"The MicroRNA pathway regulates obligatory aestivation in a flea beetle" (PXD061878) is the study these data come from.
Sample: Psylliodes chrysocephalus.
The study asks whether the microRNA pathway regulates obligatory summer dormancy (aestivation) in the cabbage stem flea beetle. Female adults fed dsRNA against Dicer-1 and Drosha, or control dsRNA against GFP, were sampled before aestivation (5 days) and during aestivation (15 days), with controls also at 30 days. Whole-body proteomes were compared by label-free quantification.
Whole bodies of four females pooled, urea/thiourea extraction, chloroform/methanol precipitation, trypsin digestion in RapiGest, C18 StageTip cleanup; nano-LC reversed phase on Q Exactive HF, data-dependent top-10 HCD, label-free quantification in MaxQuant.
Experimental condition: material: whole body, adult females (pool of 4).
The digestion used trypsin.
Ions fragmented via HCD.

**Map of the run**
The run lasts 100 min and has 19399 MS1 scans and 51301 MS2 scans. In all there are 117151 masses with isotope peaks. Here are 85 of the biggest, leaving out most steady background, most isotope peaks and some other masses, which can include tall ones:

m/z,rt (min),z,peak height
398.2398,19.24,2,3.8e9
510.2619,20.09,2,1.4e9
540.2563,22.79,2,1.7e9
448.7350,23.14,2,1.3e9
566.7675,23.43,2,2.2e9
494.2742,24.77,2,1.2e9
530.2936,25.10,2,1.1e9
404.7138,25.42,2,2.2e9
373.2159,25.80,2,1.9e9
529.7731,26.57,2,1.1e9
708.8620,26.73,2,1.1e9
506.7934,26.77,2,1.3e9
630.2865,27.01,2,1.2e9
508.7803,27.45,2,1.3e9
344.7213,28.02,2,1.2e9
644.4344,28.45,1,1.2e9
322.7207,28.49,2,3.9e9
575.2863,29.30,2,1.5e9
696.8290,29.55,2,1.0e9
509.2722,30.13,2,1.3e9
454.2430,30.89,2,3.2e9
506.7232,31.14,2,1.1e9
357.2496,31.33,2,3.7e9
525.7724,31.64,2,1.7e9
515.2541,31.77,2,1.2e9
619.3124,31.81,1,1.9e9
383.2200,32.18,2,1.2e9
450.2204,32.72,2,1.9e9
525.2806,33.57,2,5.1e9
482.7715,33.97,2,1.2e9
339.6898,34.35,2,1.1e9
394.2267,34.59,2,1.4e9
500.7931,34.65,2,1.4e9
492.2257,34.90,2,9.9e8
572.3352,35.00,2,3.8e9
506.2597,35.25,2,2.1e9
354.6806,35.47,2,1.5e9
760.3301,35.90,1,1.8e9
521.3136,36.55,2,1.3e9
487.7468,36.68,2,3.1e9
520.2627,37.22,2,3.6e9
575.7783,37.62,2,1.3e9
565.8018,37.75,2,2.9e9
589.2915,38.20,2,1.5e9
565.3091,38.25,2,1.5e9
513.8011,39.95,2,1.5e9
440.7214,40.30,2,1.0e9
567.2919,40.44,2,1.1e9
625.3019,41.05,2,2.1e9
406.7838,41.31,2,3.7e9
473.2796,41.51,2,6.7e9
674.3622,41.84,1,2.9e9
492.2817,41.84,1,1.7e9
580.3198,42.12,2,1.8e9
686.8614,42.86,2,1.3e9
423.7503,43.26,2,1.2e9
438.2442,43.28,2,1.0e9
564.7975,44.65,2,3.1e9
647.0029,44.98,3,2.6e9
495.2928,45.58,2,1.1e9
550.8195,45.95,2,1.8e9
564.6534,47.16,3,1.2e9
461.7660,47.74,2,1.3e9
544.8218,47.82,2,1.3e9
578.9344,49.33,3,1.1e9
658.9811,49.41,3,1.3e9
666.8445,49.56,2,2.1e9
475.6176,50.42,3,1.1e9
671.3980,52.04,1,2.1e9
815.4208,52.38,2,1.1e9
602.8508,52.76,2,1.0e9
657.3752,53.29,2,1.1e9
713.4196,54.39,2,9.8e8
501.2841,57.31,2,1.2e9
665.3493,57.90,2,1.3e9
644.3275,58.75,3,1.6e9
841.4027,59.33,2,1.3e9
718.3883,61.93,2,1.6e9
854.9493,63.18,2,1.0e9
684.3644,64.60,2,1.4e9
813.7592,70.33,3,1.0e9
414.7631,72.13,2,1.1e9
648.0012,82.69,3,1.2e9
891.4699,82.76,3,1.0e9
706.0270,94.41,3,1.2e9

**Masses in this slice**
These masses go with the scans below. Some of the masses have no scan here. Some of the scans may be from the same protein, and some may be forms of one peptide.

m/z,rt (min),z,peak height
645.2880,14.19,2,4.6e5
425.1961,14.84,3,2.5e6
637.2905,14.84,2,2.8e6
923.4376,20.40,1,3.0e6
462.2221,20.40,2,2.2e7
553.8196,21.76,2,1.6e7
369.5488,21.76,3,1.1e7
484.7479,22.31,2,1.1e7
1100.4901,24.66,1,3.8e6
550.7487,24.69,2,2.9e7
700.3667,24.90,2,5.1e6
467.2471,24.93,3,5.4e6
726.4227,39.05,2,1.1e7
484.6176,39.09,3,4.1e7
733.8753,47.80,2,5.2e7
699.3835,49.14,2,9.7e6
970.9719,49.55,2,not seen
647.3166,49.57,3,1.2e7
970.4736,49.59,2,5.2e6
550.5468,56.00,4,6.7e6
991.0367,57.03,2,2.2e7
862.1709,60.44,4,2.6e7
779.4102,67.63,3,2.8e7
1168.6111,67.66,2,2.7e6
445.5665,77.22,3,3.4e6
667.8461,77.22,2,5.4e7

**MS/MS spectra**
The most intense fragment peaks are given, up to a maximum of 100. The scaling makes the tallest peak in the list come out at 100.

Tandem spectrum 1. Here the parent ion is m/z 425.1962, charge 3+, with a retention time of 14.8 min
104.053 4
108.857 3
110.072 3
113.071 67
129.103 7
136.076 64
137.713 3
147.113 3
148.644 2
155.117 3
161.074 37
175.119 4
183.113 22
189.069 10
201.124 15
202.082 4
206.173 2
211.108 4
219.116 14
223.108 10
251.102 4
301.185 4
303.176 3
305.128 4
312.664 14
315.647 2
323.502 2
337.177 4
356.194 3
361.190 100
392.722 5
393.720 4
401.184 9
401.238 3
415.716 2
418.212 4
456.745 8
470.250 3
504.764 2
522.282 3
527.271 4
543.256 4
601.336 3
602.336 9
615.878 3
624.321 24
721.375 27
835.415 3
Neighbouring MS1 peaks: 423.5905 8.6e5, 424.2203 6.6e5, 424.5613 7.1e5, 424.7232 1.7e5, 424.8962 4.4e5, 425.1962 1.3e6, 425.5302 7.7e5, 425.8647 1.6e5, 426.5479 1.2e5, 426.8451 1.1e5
Peptide: GMYSNPPSHGAR
Assignment confidence: confident
Fragment assignments: {"104.053": "immonium M", "110.072": "immonium H", "136.076": "immonium Y", "161.074": "a2", "175.119": "y1", "189.069": "b2", "202.082": "internal-SN", "223.108": "internal-YS-CO", "251.102": "internal-YS", "303.176": "y3", "312.664": "y6^2", "361.190": "y7^2", "418.212": "y8^2", "527.271": "y5", "543.256": "y10^2", "624.321": "y6", "721.375": "y7", "835.415": "y8"}

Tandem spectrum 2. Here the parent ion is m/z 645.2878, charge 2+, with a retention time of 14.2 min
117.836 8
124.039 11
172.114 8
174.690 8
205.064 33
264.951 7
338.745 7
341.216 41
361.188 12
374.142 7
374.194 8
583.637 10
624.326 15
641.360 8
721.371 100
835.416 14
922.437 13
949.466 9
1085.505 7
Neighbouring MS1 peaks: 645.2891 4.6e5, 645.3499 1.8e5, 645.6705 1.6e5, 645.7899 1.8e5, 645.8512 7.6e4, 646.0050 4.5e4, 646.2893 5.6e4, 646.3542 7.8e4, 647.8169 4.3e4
Against scan 1, this peptide measures about 15.99 Da heavier. Recurring here: that scan's y6, y7, y7^2 and y8. Shifted by that mass: that scan's b2 to 205.064.
Peptide: GM(ox)YSNPPSHGAR
Assignment confidence: fairly confident
Fragment assignments: {"205.064": "b2", "361.188": "y7^2", "624.326": "y6", "721.371": "y7", "835.416": "y8", "922.437": "y9", "1085.505": "y10"}

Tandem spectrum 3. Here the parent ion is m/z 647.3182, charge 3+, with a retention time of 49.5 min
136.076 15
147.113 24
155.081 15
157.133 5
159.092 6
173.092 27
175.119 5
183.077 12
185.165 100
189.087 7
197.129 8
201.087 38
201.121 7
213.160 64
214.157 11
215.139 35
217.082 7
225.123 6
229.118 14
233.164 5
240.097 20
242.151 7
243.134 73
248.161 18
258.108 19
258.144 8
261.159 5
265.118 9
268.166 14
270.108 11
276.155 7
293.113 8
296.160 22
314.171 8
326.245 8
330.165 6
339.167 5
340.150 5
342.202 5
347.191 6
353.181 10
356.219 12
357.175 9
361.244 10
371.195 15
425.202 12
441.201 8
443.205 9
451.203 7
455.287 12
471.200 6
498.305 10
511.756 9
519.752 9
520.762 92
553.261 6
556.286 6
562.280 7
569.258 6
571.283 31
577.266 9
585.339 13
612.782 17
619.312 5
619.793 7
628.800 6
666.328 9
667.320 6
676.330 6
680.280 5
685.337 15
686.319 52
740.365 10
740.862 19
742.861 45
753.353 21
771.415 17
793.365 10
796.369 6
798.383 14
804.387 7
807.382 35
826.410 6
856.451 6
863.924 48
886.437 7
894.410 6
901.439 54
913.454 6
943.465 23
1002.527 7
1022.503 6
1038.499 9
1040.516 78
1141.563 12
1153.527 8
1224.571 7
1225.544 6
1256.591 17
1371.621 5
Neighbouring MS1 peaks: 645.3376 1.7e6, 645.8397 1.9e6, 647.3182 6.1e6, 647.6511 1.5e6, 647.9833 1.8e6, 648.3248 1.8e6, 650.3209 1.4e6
Peptide: EALEQLDTPGDWSHLTK
Assignment confidence: confident
Fragment assignments: {"147.113": "y1", "159.092": "immonium W", "173.092": "a2", "183.077": "b2-H2O", "201.087": "b2", "248.161": "y2", "270.108": "internal-PGD", "296.160": "b3-H2O", "314.171": "b3", "330.165": "internal-LDT", "353.181": "internal-LEQ-H2O", "357.175": "internal-QLD", "361.244": "y3", "371.195": "internal-LEQ", "425.202": "b4-H2O", "498.305": "y4", "511.756": "y9-H2O^2", "520.762": "y9^2", "553.261": "b5-H2O", "562.280": "y10-H2O^2", "585.339": "y5", "619.793": "y11-H2O^2", "628.800": "y11^2", "676.330": "y12-H2O^2", "680.280": "internal-PGDWSH", "685.337": "y12^2", "740.365": "y13-H2O^2", "740.862": "y13-NH3^2", "771.415": "y6", "886.437": "y7", "943.465": "y8", "1022.503": "y9-H2O", "1040.516": "y9", "1141.563": "y10", "1256.591": "y11"}
Likely interfering peptide: LVIEIFADHPGQSGGAAEK (3+, m/z 647.00): b2 213.160, y2 276.155, b3 326.245, y3 347.191, b4 455.287, y9 804.387, y10 901.439, y11 1038.499, y12 1153.527, y14 1371.621

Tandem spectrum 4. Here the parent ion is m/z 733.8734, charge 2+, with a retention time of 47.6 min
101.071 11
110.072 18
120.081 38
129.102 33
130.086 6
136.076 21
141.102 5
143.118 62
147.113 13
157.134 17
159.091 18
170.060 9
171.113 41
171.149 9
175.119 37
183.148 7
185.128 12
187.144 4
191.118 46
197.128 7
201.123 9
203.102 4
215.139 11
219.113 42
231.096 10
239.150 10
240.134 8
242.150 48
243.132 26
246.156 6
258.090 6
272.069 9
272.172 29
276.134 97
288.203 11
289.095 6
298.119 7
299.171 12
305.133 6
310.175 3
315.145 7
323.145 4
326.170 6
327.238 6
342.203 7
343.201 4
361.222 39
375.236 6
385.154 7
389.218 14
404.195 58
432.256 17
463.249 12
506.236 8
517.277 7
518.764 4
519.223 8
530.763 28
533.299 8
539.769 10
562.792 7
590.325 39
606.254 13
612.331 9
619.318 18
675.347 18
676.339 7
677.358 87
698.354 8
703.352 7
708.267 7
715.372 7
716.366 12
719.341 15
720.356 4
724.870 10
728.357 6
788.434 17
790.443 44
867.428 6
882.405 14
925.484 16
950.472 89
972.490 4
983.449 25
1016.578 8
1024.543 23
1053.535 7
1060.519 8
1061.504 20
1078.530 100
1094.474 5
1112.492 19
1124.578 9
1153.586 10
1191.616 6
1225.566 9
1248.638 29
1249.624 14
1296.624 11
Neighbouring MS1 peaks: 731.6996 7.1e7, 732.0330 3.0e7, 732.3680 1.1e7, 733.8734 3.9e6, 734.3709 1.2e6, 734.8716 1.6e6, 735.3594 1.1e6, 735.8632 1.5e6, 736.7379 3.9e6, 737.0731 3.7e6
Peptide: AFGIQC(cam)LSGTGSLR
Assignment confidence: confident
Fragment assignments: {"101.071": "immonium Q", "120.081": "immonium F", "175.119": "y1", "191.118": "a2", "201.123": "internal-LS", "219.113": "b2", "276.134": "b3", "288.203": "y2", "289.095": "internal-QC(cam)", "299.171": "internal-GIQ", "361.222": "a4", "375.236": "y3", "389.218": "b4", "432.256": "y4", "517.277": "b5", "530.763": "y10-H2O^2", "533.299": "y5", "539.769": "y10^2", "590.325": "y6", "677.358": "y7", "698.354": "y13^2", "724.870": "precursor-H2O^2", "790.443": "y8", "950.472": "y9", "1060.519": "y10-H2O", "1061.504": "y10-NH3", "1078.530": "y10", "1191.616": "y11", "1248.638": "y12"}
Likely interfering peptide: AVALETYLSDPC(cam)K (2+, m/z 733.86): y1 147.113, b2 171.113, b3 242.150, y3 404.195, y4 519.223, y5 606.254, y6 719.341, y7 882.405, y8 983.449, y9 1112.492

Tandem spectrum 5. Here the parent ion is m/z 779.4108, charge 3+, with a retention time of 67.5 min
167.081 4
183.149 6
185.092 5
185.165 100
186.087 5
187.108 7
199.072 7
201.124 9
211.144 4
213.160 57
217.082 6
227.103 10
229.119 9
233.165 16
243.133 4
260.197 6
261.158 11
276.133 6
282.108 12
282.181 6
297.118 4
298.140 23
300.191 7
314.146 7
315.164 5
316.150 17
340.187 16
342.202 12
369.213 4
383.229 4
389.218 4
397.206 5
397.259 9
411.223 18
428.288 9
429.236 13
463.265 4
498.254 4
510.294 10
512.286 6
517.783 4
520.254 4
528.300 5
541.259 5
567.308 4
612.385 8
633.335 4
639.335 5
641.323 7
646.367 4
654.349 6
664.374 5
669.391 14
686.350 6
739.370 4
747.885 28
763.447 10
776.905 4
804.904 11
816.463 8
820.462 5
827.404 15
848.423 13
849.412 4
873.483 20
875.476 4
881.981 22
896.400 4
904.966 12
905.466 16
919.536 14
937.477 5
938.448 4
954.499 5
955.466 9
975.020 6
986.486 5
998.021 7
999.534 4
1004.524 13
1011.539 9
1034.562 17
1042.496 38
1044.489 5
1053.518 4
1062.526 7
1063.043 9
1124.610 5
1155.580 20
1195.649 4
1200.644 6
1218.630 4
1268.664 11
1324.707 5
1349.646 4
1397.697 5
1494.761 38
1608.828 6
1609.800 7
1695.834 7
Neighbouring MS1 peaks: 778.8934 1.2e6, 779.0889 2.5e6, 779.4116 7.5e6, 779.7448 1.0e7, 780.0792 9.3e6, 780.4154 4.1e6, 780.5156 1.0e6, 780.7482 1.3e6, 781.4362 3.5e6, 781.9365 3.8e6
Peptide: IVESVLSNPELLSQWEDHIK
Assignment confidence: confident
Fragment assignments: {"185.165": "a2", "187.108": "internal-SV", "199.072": "internal-ES-H2O", "201.124": "internal-LS", "213.160": "b2", "217.082": "internal-ES", "227.103": "internal-PE", "229.119": "internal-VE", "243.133": "internal-EL", "260.197": "y2", "282.181": "internal-SVL-H2O", "298.140": "internal-VES-H2O", "300.191": "internal-SVL", "315.164": "internal-LSN", "316.150": "internal-VES", "340.187": "internal-PEL", "342.202": "b3", "397.259": "y3", "411.223": "b4-H2O", "429.236": "b4", "510.294": "b5-H2O", "512.286": "y4", "528.300": "b5", "641.323": "y5", "739.370": "y12-NH3^2", "747.885": "y12^2", "804.904": "y13^2", "827.404": "y6", "848.423": "y14^2", "904.966": "y15^2", "905.466": "y15^2 M+1", "938.448": "y7-NH3", "954.499": "y16^2", "955.466": "y7", "998.021": "y17^2", "1042.496": "y8", "1053.518": "y18-H2O^2", "1062.526": "y18^2", "1155.580": "y9", "1268.664": "y10", "1397.697": "y11", "1494.761": "y12", "1695.834": "y14"}

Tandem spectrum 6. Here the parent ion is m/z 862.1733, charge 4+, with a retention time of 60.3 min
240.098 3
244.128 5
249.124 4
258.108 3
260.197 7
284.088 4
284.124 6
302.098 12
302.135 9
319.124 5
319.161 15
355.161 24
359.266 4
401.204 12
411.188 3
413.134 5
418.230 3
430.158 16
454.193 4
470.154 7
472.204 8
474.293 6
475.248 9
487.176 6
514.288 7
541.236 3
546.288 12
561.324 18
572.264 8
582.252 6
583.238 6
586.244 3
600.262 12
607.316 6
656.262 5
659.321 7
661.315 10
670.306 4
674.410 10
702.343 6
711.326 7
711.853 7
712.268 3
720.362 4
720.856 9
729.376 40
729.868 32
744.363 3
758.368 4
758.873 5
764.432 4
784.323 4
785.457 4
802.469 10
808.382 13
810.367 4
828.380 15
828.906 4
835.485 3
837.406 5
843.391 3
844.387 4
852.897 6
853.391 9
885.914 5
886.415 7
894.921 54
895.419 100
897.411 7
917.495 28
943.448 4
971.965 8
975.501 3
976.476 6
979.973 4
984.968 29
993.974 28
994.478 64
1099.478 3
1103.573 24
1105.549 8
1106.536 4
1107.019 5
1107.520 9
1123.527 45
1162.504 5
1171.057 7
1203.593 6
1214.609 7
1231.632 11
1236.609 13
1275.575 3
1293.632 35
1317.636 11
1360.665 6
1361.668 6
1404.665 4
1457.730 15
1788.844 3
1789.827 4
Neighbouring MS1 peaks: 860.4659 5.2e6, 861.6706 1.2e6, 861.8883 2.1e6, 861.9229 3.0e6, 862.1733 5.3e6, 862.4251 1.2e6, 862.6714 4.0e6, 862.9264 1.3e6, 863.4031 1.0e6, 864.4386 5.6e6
Peptide: DSVVILHAC(cam)AHNPTGTDPTPEQWDQISDVIK at M+2
Assignment confidence: confident
Fragment assignments: {"260.197": "y2", "284.124": "b3-H2O", "302.135": "b3", "355.161": "internal-PEQ", "359.266": "y3", "401.204": "b4", "411.188": "internal-DPTP", "472.204": "internal-PTGTD", "474.293": "y4", "514.288": "b5", "561.324": "y5", "607.316": "y10-H2O^2", "659.321": "b12^2", "674.410": "y6", "720.362": "y12-H2O^2", "720.856": "y12-NH3^2", "729.376": "y12^2", "758.368": "b14^2", "758.873": "b14^2 M+1", "764.432": "b7", "784.323": "internal-PEQWDQ", "802.469": "y7", "837.406": "b16^2", "886.415": "b17-NH3^2", "894.921": "b17^2", "895.419": "b17^2 M+1", "917.495": "y8", "943.448": "b18^2", "984.968": "b19-H2O^2", "993.974": "b19^2", "994.478": "b19^2 M+1", "1103.573": "y9", "1107.019": "b21^2", "1107.520": "b21^2 M+1", "1171.057": "b22^2", "1203.593": "b11", "1214.609": "y10-NH3", "1231.632": "y10", "1317.636": "b12", "1360.665": "y11", "1361.668": "y11 M+1", "1457.730": "y12", "1788.844": "b17"}

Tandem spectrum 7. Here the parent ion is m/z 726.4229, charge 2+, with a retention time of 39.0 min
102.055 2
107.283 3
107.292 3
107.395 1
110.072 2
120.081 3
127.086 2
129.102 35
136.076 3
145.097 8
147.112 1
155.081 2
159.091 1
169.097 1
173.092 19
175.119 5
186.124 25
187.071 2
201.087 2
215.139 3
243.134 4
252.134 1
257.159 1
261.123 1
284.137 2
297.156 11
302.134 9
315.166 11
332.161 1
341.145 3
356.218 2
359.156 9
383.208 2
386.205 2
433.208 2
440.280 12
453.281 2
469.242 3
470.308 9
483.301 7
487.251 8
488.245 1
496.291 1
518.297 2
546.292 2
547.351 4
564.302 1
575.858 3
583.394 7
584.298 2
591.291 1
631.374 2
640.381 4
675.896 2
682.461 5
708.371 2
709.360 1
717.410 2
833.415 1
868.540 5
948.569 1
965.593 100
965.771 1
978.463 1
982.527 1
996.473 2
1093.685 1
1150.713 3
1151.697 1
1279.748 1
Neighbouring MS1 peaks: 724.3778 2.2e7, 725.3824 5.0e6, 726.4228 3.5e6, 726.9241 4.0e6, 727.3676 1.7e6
Peptide: TAEGKPWVLPVVR
Assignment confidence: confident
Fragment assignments: {"102.055": "immonium E", "145.097": "a2", "155.081": "b2-H2O", "159.091": "immonium W", "173.092": "b2", "175.119": "y1", "186.124": "internal-GK", "187.071": "internal-EG", "201.087": "internal-AE", "257.159": "y2-NH3", "284.137": "internal-PW", "297.156": "internal-EGK-H2O", "302.134": "b3", "315.166": "internal-EGK", "341.145": "b4-H2O", "359.156": "b4", "383.208": "internal-PWV", "386.205": "internal-AEGK", "453.281": "y4-NH3", "469.242": "b5-H2O", "470.308": "y4", "483.301": "y8^2", "487.251": "b5", "496.291": "internal-PWVL", "547.351": "y9^2", "575.858": "y10^2", "583.394": "y5", "584.298": "b6", "631.374": "y11-H2O^2", "640.381": "y11^2", "675.896": "y12^2", "682.461": "y6", "717.410": "precursor-H2O^2", "868.540": "y7", "948.569": "y8-NH3", "965.593": "y8", "982.527": "b9", "1093.685": "y9", "1150.713": "y10", "1279.748": "y11"}

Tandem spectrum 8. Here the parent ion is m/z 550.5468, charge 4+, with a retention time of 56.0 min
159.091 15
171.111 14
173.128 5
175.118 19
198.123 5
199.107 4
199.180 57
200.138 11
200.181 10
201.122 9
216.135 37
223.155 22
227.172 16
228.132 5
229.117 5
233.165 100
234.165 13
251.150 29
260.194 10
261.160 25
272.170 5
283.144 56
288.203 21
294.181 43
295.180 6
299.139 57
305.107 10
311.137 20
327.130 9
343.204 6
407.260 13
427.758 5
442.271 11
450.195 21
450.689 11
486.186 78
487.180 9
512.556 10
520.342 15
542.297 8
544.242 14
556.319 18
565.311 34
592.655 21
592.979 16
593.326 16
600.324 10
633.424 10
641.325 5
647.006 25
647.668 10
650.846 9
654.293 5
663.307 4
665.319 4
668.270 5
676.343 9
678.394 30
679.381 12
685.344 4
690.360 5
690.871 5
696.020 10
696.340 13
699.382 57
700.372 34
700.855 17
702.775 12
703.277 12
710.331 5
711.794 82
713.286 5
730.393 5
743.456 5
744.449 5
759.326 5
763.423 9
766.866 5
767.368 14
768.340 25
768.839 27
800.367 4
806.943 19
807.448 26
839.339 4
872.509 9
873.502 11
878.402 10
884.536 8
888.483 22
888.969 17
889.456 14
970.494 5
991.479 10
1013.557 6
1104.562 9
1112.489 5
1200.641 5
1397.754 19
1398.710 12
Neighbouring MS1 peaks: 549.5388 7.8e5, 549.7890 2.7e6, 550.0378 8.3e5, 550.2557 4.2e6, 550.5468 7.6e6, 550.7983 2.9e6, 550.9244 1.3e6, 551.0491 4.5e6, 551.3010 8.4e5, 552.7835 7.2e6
Peptide: IFYYSKPTWENHLLIFK
Assignment confidence: confident
Fragment assignments: {"159.091": "immonium W", "233.165": "a2", "261.160": "b2", "294.181": "y2", "407.260": "y3", "520.342": "y4", "592.655": "y14^3", "600.324": "y9^2", "633.424": "y5", "647.006": "y15^3", "650.846": "y10^2", "690.871": "y11-NH3^2", "696.020": "y16^3", "699.382": "y11^2", "763.423": "y12^2", "806.943": "y13^2", "807.448": "y13^2 M+1", "884.536": "y7", "888.483": "y14^2", "1397.754": "y11"}

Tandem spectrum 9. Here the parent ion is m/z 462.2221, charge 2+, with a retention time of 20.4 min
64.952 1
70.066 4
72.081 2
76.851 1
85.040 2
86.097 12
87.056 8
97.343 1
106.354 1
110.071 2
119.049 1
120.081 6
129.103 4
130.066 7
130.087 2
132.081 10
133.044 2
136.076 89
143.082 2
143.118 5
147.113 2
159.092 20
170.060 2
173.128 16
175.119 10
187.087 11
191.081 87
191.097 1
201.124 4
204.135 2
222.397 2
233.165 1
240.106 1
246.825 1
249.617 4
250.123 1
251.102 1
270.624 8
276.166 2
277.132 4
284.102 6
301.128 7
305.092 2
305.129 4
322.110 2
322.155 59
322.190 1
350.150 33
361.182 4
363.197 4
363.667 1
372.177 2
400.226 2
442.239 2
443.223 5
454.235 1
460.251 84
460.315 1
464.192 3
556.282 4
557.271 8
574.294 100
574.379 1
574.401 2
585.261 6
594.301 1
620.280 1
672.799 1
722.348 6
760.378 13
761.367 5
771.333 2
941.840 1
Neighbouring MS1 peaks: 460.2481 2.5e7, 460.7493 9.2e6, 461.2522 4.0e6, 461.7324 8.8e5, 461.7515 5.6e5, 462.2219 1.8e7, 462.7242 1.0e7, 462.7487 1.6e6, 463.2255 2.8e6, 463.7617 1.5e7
Peptide: YWNPSTR
Assignment confidence: confident
Fragment assignments: {"70.066": "immonium P", "87.056": "immonium N", "136.076": "immonium Y", "159.092": "immonium W", "175.119": "y1", "276.166": "y2", "301.128": "internal-WN", "322.155": "a2", "350.150": "b2", "363.197": "y3", "372.177": "y6-NH3^2", "442.239": "y4-H2O", "443.223": "y4-NH3", "460.251": "y4", "464.192": "b3", "556.282": "y5-H2O", "557.271": "y5-NH3", "574.294": "y5", "760.378": "y6"}

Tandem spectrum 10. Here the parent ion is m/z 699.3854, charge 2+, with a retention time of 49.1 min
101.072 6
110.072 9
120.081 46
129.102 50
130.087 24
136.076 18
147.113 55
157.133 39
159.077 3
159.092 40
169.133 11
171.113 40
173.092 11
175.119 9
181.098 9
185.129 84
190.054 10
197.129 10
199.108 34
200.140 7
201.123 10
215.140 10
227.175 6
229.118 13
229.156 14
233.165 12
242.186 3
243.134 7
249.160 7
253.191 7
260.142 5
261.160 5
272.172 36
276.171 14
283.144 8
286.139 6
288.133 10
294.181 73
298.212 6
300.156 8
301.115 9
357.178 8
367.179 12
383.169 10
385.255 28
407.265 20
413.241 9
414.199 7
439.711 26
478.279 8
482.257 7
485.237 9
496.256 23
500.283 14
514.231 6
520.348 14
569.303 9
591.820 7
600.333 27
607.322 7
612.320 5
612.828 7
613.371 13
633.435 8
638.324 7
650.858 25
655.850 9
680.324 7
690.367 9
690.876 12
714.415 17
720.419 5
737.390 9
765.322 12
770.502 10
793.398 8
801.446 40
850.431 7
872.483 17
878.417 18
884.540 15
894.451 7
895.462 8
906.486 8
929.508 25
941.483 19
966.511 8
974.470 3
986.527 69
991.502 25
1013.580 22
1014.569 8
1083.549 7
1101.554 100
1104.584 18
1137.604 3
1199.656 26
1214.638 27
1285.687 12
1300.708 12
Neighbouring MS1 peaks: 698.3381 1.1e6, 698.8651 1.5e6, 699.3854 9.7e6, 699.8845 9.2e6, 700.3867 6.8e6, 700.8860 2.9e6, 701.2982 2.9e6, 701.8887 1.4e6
Relative to scan 8, this peptide measures about 801.40 Da lighter. The peaks in common include scan 8's y2, y3, y4, y5, y7, y9^2 and y10^2.
Peptide: PTWENHLLIFK
Assignment confidence: confident
Fragment assignments: {"110.072": "immonium H", "120.081": "immonium F", "129.102": "y1-H2O", "130.087": "y1-NH3", "147.113": "y1", "159.092": "immonium W", "171.113": "a2", "181.098": "b2-H2O", "199.108": "b2", "227.175": "internal-LL", "233.165": "internal-IF-CO", "260.142": "internal-TW-CO", "261.160": "internal-IF", "276.171": "y2-H2O", "288.133": "internal-TW", "294.181": "y2", "367.179": "b3-H2O", "383.169": "b6^2", "407.265": "y3", "439.711": "b7^2", "478.279": "internal-NHLL", "496.256": "b8^2", "514.231": "b4", "520.348": "y4", "591.820": "y9-NH3^2", "600.333": "y9^2", "633.435": "y5", "650.858": "y10^2", "690.876": "precursor-NH3^2", "878.417": "b7", "884.540": "y7", "974.470": "b8-NH3", "991.502": "b8", "1013.580": "y8", "1104.584": "b9", "1199.656": "y9", "1300.708": "y10"}

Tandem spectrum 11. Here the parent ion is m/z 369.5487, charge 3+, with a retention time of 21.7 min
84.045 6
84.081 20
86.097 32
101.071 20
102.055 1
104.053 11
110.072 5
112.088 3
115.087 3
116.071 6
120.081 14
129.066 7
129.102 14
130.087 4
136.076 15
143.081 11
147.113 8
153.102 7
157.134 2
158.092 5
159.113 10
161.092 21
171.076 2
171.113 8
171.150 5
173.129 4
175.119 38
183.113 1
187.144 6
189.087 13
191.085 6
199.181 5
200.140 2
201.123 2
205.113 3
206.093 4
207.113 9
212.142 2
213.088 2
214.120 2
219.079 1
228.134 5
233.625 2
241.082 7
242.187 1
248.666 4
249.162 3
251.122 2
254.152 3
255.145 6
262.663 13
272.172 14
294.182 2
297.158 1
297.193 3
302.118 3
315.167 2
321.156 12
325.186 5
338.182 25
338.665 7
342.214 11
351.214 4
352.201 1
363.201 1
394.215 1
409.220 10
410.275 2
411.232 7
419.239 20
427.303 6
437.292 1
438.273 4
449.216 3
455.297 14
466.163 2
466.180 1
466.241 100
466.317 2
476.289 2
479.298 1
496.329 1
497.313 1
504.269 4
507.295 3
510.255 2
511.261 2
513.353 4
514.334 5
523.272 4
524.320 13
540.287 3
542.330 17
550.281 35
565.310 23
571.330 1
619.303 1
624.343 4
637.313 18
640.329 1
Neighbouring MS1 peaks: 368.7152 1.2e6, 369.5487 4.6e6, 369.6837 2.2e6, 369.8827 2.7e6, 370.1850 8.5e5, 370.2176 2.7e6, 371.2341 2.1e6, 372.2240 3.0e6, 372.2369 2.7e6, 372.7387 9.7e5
Peptide: KVNLSVGAYR
Assignment confidence: confident
Fragment assignments: {"84.081": "immonium K-NH3", "86.097": "immonium L/I", "101.071": "internal-GA-CO", "112.088": "immonium R-NH3", "129.066": "internal-GA", "136.076": "immonium Y", "158.092": "y1-NH3", "173.129": "internal-LS-CO", "175.119": "y1", "183.113": "internal-LS-H2O", "200.140": "internal-NL-CO", "201.123": "internal-LS", "205.113": "y3^2", "214.120": "internal-VN", "228.134": "internal-NL", "233.625": "y4^2", "262.663": "b5-H2O^2", "297.158": "internal-NLS-H2O", "315.167": "internal-NLS", "321.156": "y2-NH3", "325.186": "b3-NH3", "338.182": "y2", "342.214": "b3", "409.220": "y3", "427.303": "a4", "437.292": "b4-H2O", "438.273": "b4-NH3", "449.216": "y4-NH3", "455.297": "b4", "466.241": "y4", "514.334": "a5", "524.320": "b5-H2O", "542.330": "b5", "565.310": "y5"}

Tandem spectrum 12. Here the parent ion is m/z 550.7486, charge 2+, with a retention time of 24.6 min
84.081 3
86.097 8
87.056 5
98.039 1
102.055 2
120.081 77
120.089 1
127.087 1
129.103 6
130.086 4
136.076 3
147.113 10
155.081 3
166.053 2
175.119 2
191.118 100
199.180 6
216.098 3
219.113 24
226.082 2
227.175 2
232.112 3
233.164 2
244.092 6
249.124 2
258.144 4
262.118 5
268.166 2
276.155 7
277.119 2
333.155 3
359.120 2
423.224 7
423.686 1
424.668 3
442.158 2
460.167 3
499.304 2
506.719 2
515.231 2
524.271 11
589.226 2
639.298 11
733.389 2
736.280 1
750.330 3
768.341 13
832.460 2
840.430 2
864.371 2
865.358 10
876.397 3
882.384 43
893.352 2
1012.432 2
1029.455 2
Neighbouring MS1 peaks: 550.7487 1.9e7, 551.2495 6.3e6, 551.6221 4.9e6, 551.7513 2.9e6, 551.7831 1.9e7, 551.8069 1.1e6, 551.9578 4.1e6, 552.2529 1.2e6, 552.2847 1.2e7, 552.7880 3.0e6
Peptide: AFNEDTFEK
Assignment confidence: confident
Fragment assignments: {"84.081": "immonium K-NH3", "87.056": "immonium N", "102.055": "immonium E", "120.081": "immonium F", "129.103": "y1-H2O", "130.086": "y1-NH3", "147.113": "y1", "191.118": "a2", "216.098": "internal-NE-CO", "219.113": "b2", "226.082": "internal-NE-H2O", "244.092": "internal-NE", "249.124": "internal-TF", "258.144": "y2-H2O", "262.118": "internal-FN", "276.155": "y2", "277.119": "internal-FE", "333.155": "b3", "359.120": "internal-NED", "423.224": "y3", "460.167": "internal-NEDT", "506.719": "y8-NH3^2", "515.231": "y8^2", "524.271": "y4", "639.298": "y5", "750.330": "y6-H2O", "768.341": "y6", "864.371": "y7-H2O", "865.358": "y7-NH3", "882.384": "y7", "1012.432": "y8-NH3", "1029.455": "y8"}

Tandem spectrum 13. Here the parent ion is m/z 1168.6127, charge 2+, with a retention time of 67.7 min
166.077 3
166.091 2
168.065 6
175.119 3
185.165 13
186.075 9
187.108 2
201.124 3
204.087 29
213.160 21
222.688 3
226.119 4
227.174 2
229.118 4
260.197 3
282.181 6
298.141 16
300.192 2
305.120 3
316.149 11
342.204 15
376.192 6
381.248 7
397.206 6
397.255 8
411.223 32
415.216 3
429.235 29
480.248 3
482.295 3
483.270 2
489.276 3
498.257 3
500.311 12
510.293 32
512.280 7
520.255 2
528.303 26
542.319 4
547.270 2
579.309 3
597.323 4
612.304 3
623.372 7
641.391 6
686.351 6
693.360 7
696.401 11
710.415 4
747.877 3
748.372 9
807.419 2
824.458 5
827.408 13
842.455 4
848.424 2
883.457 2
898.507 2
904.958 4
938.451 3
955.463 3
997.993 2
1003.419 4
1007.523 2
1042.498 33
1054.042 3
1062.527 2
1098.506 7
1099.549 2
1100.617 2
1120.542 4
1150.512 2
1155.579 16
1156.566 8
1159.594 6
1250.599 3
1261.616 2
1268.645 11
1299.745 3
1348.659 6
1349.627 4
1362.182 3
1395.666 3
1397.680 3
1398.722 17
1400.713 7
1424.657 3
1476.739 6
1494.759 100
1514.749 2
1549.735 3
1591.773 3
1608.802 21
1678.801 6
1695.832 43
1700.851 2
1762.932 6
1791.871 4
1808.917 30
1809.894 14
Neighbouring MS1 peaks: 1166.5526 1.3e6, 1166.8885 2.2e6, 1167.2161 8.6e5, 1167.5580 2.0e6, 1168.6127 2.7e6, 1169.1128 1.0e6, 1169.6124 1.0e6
Same neutral mass as scan 5, at another charge and at about the same time. The peaks in common include scan 5's y10, y11, y12, y12^2, y14, y14^2, y15^2 and y18^2.
Peptide: IVESVLSNPELLSQWEDHIK
Assignment confidence: confident
Fragment assignments: {"185.165": "a2", "187.108": "internal-SV", "201.124": "internal-LS", "213.160": "b2", "227.174": "internal-LL", "229.118": "internal-VE", "260.197": "y2", "282.181": "internal-SVL-H2O", "298.141": "internal-VES-H2O", "300.192": "internal-SVL", "316.149": "internal-VES", "342.204": "b3", "397.255": "y3", "411.223": "b4-H2O", "415.216": "internal-VESV", "429.235": "b4", "500.311": "a5", "510.293": "b5-H2O", "512.280": "y4", "528.303": "b5", "623.372": "b6-H2O", "641.391": "b6", "710.415": "b7-H2O", "747.877": "y12^2", "824.458": "b8-H2O", "827.408": "y6", "842.455": "b8", "848.424": "y14^2", "904.958": "y15^2", "938.451": "y7-NH3", "955.463": "y7", "997.993": "y17^2", "1042.498": "y8", "1054.042": "y18-NH3^2", "1062.527": "y18^2", "1155.579": "y9", "1159.594": "precursor-H2O^2", "1268.645": "y10", "1397.680": "y11", "1476.739": "y12-H2O", "1494.759": "y12", "1591.773": "y13-NH3", "1608.802": "y13", "1678.801": "y14-NH3", "1695.832": "y14", "1791.871": "y15-NH3", "1808.917": "y15"}

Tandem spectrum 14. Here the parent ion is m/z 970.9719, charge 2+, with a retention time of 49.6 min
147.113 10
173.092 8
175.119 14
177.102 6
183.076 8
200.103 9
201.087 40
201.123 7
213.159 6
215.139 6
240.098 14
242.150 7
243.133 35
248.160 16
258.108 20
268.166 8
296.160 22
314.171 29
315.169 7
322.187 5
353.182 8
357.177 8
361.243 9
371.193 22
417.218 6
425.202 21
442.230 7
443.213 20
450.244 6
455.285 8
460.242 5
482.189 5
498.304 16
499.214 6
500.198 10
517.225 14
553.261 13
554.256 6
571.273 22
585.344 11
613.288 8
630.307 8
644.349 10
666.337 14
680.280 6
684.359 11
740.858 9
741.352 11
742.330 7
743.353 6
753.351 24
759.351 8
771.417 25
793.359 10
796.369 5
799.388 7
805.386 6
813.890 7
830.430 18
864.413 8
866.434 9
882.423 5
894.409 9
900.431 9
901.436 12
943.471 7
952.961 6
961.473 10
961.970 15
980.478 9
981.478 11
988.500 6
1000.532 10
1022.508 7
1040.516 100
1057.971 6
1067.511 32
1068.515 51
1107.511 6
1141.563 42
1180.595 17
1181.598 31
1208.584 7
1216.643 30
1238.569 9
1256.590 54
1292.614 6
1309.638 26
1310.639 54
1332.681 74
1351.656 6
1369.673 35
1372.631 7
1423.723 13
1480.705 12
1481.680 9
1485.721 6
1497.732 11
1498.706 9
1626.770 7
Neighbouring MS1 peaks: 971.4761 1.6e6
Peptide: EALEQLDTPGDWSHLTK at M+1
Assignment confidence: confident
Fragment assignments: {"147.113": "y1", "173.092": "a2", "183.076": "b2-H2O", "201.087": "b2", "215.139": "internal-LT", "240.098": "internal-EQ-H2O", "242.150": "internal-QL", "243.133": "internal-LE", "248.160": "y2", "258.108": "internal-EQ", "296.160": "b3-H2O", "314.171": "b3", "353.182": "internal-LEQ-H2O", "357.177": "internal-QLD", "361.243": "y3", "371.193": "internal-LEQ", "425.202": "b4-H2O", "442.230": "internal-ALEQ", "443.213": "b4", "498.304": "y4", "553.261": "b5-H2O", "571.273": "b5", "680.280": "internal-PGDWSH", "684.359": "b6", "740.858": "y13-NH3^2", "771.417": "y6", "799.388": "b7", "813.890": "y14^2", "882.423": "b8-H2O", "900.431": "b8", "901.436": "b8 M+1", "943.471": "y8", "961.473": "precursor-H2O^2", "961.970": "precursor-H2O^2 M+1", "1022.508": "y9-H2O", "1040.516": "y9", "1141.563": "y10", "1238.569": "y11-H2O", "1256.590": "y11", "1351.656": "y12-H2O", "1369.673": "y12", "1480.705": "y13-NH3", "1497.732": "y13", "1626.770": "y14"}

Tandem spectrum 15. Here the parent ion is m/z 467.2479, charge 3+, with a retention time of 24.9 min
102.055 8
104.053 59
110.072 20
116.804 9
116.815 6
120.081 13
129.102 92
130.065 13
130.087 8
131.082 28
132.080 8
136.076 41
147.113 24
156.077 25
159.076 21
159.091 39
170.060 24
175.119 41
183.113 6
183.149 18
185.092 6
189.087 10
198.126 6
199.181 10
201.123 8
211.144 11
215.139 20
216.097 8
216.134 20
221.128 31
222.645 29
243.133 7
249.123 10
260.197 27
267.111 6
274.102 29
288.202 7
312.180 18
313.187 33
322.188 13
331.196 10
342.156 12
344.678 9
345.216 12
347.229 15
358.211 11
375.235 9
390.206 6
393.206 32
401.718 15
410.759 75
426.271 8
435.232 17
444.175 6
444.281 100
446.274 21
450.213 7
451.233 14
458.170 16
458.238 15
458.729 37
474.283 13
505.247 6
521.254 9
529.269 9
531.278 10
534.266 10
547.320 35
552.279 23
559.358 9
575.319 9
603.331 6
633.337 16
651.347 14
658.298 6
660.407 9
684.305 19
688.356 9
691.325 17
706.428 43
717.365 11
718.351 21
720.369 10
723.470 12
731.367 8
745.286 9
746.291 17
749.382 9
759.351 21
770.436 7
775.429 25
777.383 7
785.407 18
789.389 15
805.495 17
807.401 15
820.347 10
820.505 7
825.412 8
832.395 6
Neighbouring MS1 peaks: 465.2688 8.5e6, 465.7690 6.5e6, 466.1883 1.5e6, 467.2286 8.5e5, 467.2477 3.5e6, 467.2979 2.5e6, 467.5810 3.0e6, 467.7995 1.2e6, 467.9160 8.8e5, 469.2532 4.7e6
Peptide: AIHETVSSMPSKI
Assignment confidence: confident
Fragment assignments: {"102.055": "immonium E", "104.053": "immonium M", "110.072": "immonium H", "222.645": "y4^2", "260.197": "y2", "313.187": "internal-PSK", "322.188": "b3", "347.229": "y3", "426.271": "y4-H2O", "444.281": "y4", "451.233": "b4", "534.266": "b5-H2O", "552.279": "b5", "575.319": "y5", "633.337": "b6-H2O", "651.347": "b6", "720.369": "b7-H2O", "749.382": "y7", "807.401": "b8-H2O", "825.412": "b8"}

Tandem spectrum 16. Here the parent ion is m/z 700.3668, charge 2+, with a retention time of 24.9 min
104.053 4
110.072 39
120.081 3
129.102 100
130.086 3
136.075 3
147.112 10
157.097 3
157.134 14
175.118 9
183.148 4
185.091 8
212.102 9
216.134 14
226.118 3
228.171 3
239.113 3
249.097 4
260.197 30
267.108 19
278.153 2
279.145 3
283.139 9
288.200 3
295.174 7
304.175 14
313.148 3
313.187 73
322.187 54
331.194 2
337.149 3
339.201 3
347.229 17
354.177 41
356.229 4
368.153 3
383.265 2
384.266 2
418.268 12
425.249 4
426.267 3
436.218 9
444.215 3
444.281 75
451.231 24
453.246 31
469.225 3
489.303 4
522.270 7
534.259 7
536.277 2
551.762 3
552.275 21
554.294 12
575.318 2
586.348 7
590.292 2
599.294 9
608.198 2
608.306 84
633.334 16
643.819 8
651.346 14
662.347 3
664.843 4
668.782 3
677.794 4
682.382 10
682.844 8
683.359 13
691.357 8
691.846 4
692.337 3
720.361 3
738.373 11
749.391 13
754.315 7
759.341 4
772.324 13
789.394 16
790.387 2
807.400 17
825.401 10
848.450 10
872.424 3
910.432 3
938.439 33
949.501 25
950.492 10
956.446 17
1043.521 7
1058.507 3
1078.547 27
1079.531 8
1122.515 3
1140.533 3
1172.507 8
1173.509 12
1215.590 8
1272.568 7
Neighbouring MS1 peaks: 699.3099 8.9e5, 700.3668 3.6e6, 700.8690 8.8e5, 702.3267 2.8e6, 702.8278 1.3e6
Same neutral mass as scan 15, in a different charge state and at about the same time. Recurring here: that scan's b5, b6, b8, y2, y3, y4, y5 and y7.
Peptide: AIHETVSSMPSKI
Assignment confidence: confident
Fragment assignments: {"104.053": "immonium M", "110.072": "immonium H", "157.097": "internal-PS-CO", "157.134": "a2", "185.091": "internal-PS", "216.134": "internal-SK", "239.113": "internal-HE-CO", "249.097": "internal-HE-H2O", "260.197": "y2", "267.108": "internal-HE", "295.174": "internal-PSK-H2O", "304.175": "b3-H2O", "313.187": "internal-PSK", "322.187": "b3", "347.229": "y3", "368.153": "internal-HET", "426.267": "y4-H2O", "444.281": "y4", "451.231": "b4", "534.259": "b5-H2O", "552.275": "b5", "575.318": "y5", "599.294": "y11-H2O^2", "608.306": "y11^2", "633.334": "b6-H2O", "651.346": "b6", "662.347": "y6", "664.843": "y12^2", "691.357": "precursor-H2O^2", "691.846": "precursor-NH3^2", "720.361": "b7-H2O", "738.373": "b7", "749.391": "y7", "807.400": "b8-H2O", "825.401": "b8", "848.450": "y8", "938.439": "b9-H2O", "949.501": "y9", "956.446": "b9", "1078.547": "y10", "1122.515": "b11-H2O", "1140.533": "b11", "1215.590": "y11"}

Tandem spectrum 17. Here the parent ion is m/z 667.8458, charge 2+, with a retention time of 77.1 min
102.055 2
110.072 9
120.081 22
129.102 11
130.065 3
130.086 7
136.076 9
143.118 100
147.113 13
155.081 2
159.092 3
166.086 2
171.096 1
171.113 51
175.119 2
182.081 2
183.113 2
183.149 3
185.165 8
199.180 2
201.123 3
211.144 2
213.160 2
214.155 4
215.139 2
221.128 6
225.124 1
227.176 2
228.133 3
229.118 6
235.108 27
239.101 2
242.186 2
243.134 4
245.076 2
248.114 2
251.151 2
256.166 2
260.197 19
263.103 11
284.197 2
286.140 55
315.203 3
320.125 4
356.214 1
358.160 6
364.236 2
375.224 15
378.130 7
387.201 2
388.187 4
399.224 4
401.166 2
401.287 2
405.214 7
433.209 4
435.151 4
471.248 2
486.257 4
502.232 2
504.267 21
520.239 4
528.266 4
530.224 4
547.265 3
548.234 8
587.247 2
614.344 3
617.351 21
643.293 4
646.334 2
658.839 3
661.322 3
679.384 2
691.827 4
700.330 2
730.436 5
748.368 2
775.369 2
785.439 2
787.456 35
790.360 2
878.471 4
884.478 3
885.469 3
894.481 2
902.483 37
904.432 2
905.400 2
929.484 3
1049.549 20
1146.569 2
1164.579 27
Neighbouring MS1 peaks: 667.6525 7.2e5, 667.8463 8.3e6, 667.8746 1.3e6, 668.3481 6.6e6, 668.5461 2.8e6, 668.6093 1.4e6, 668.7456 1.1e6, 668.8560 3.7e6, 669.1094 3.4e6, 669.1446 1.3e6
Peptide: GLDFDGLIEDLK
Assignment confidence: confident
Fragment assignments: {"102.055": "immonium E", "120.081": "immonium F", "129.102": "y1-H2O", "130.086": "y1-NH3", "143.118": "a2", "147.113": "y1", "171.113": "b2", "199.180": "internal-LI-CO", "201.123": "internal-LD-CO", "215.139": "internal-IE-CO", "225.124": "internal-IE-H2O", "227.176": "internal-LI", "229.118": "internal-LD", "235.108": "internal-DF-CO", "242.186": "y2-H2O", "243.134": "internal-IE", "245.076": "internal-ED", "260.197": "y2", "263.103": "internal-DF", "284.197": "internal-GLI", "286.140": "b3", "320.125": "internal-FDG", "358.160": "internal-IED", "375.224": "y3", "378.130": "internal-DFD", "399.224": "internal-DGLI", "405.214": "a4", "433.209": "b4", "435.151": "internal-DFDG", "471.248": "internal-LIED", "486.257": "y4-H2O", "504.267": "y4", "520.239": "a5", "530.224": "b5-H2O", "548.234": "b5", "587.247": "b6-H2O", "617.351": "y5", "658.839": "precursor-H2O^2", "700.330": "b7-H2O", "730.436": "y6", "787.456": "y7", "884.478": "y8-H2O", "902.483": "y8", "1049.549": "y9", "1146.569": "y10-H2O", "1164.579": "y10"}

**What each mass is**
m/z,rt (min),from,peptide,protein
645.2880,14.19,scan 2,GM(ox)YSNPPSHGAR,Aspartate aminotransferase (A0A9P0CRM2)
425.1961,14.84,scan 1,GMYSNPPSHGAR,Aspartate aminotransferase (A0A9P0CRM2)
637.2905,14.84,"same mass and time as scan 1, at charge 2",GMYSNPPSHGAR,Aspartate aminotransferase (A0A9P0CRM2)
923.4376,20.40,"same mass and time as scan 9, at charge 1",YWNPSTR,Aspartate aminotransferase (A0A9P0CRM2)
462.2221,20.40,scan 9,YWNPSTR,Aspartate aminotransferase (A0A9P0CRM2)
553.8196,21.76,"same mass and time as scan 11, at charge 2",KVNLSVGAYR,Aspartate aminotransferase (A0A9P0CRM2)
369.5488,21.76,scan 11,KVNLSVGAYR,Aspartate aminotransferase (A0A9P0CRM2)
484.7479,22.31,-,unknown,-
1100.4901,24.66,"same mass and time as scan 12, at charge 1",AFNEDTFEK,Aspartate aminotransferase (A0A9P0CRM2)
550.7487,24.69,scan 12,AFNEDTFEK,Aspartate aminotransferase (A0A9P0CRM2)
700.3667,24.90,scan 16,AIHETVSSMPSKI,Aspartate aminotransferase (A0A9P0CRM2)
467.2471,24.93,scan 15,AIHETVSSMPSKI,Aspartate aminotransferase (A0A9P0CRM2)
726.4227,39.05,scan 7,TAEGKPWVLPVVR,Aspartate aminotransferase (A0A9P0CRM2)
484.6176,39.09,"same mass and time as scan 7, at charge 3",TAEGKPWVLPVVR,Aspartate aminotransferase (A0A9P0CRM2)
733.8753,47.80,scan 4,AFGIQC(cam)LSGTGSLR,Aspartate aminotransferase (A0A9P0CRM2)
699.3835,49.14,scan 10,PTWENHLLIFK,Aspartate aminotransferase (A0A9P0CRM2)
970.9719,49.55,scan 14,EALEQLDTPGDWSHLTK at M+1,Aspartate aminotransferase (A0A9P0CRM2)
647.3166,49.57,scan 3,EALEQLDTPGDWSHLTK,Aspartate aminotransferase (A0A9P0CRM2)
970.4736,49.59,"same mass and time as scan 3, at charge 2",EALEQLDTPGDWSHLTK,Aspartate aminotransferase (A0A9P0CRM2)
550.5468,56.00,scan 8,IFYYSKPTWENHLLIFK,Aspartate aminotransferase (A0A9P0CRM2)
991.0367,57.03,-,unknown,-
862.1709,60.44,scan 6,DSVVILHAC(cam)AHNPTGTDPTPEQWDQISDVIK at M+2,Aspartate aminotransferase (A0A9P0CRM2)
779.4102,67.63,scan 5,IVESVLSNPELLSQWEDHIK,Aspartate aminotransferase (A0A9P0CRM2)
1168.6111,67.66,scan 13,IVESVLSNPELLSQWEDHIK,Aspartate aminotransferase (A0A9P0CRM2)
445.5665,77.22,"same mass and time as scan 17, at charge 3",GLDFDGLIEDLK,Aspartate aminotransferase (A0A9P0CRM2)
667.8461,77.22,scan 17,GLDFDGLIEDLK,Aspartate aminotransferase (A0A9P0CRM2)

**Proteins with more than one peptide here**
- Scans 1, 2, 3, 4, 5, 6, 7, 8, 9, 10, 11, 12, 13, 14, 15, 16 and 17: 13 peptides of Aspartate aminotransferase (PSYICH_LOCUS5373, A0A9P0CRM2). These scans cover residues 21-52, 98-111, 125-141, 153-171, 176-206, 286-317, 332-348 and 396-408 of its 408 residues.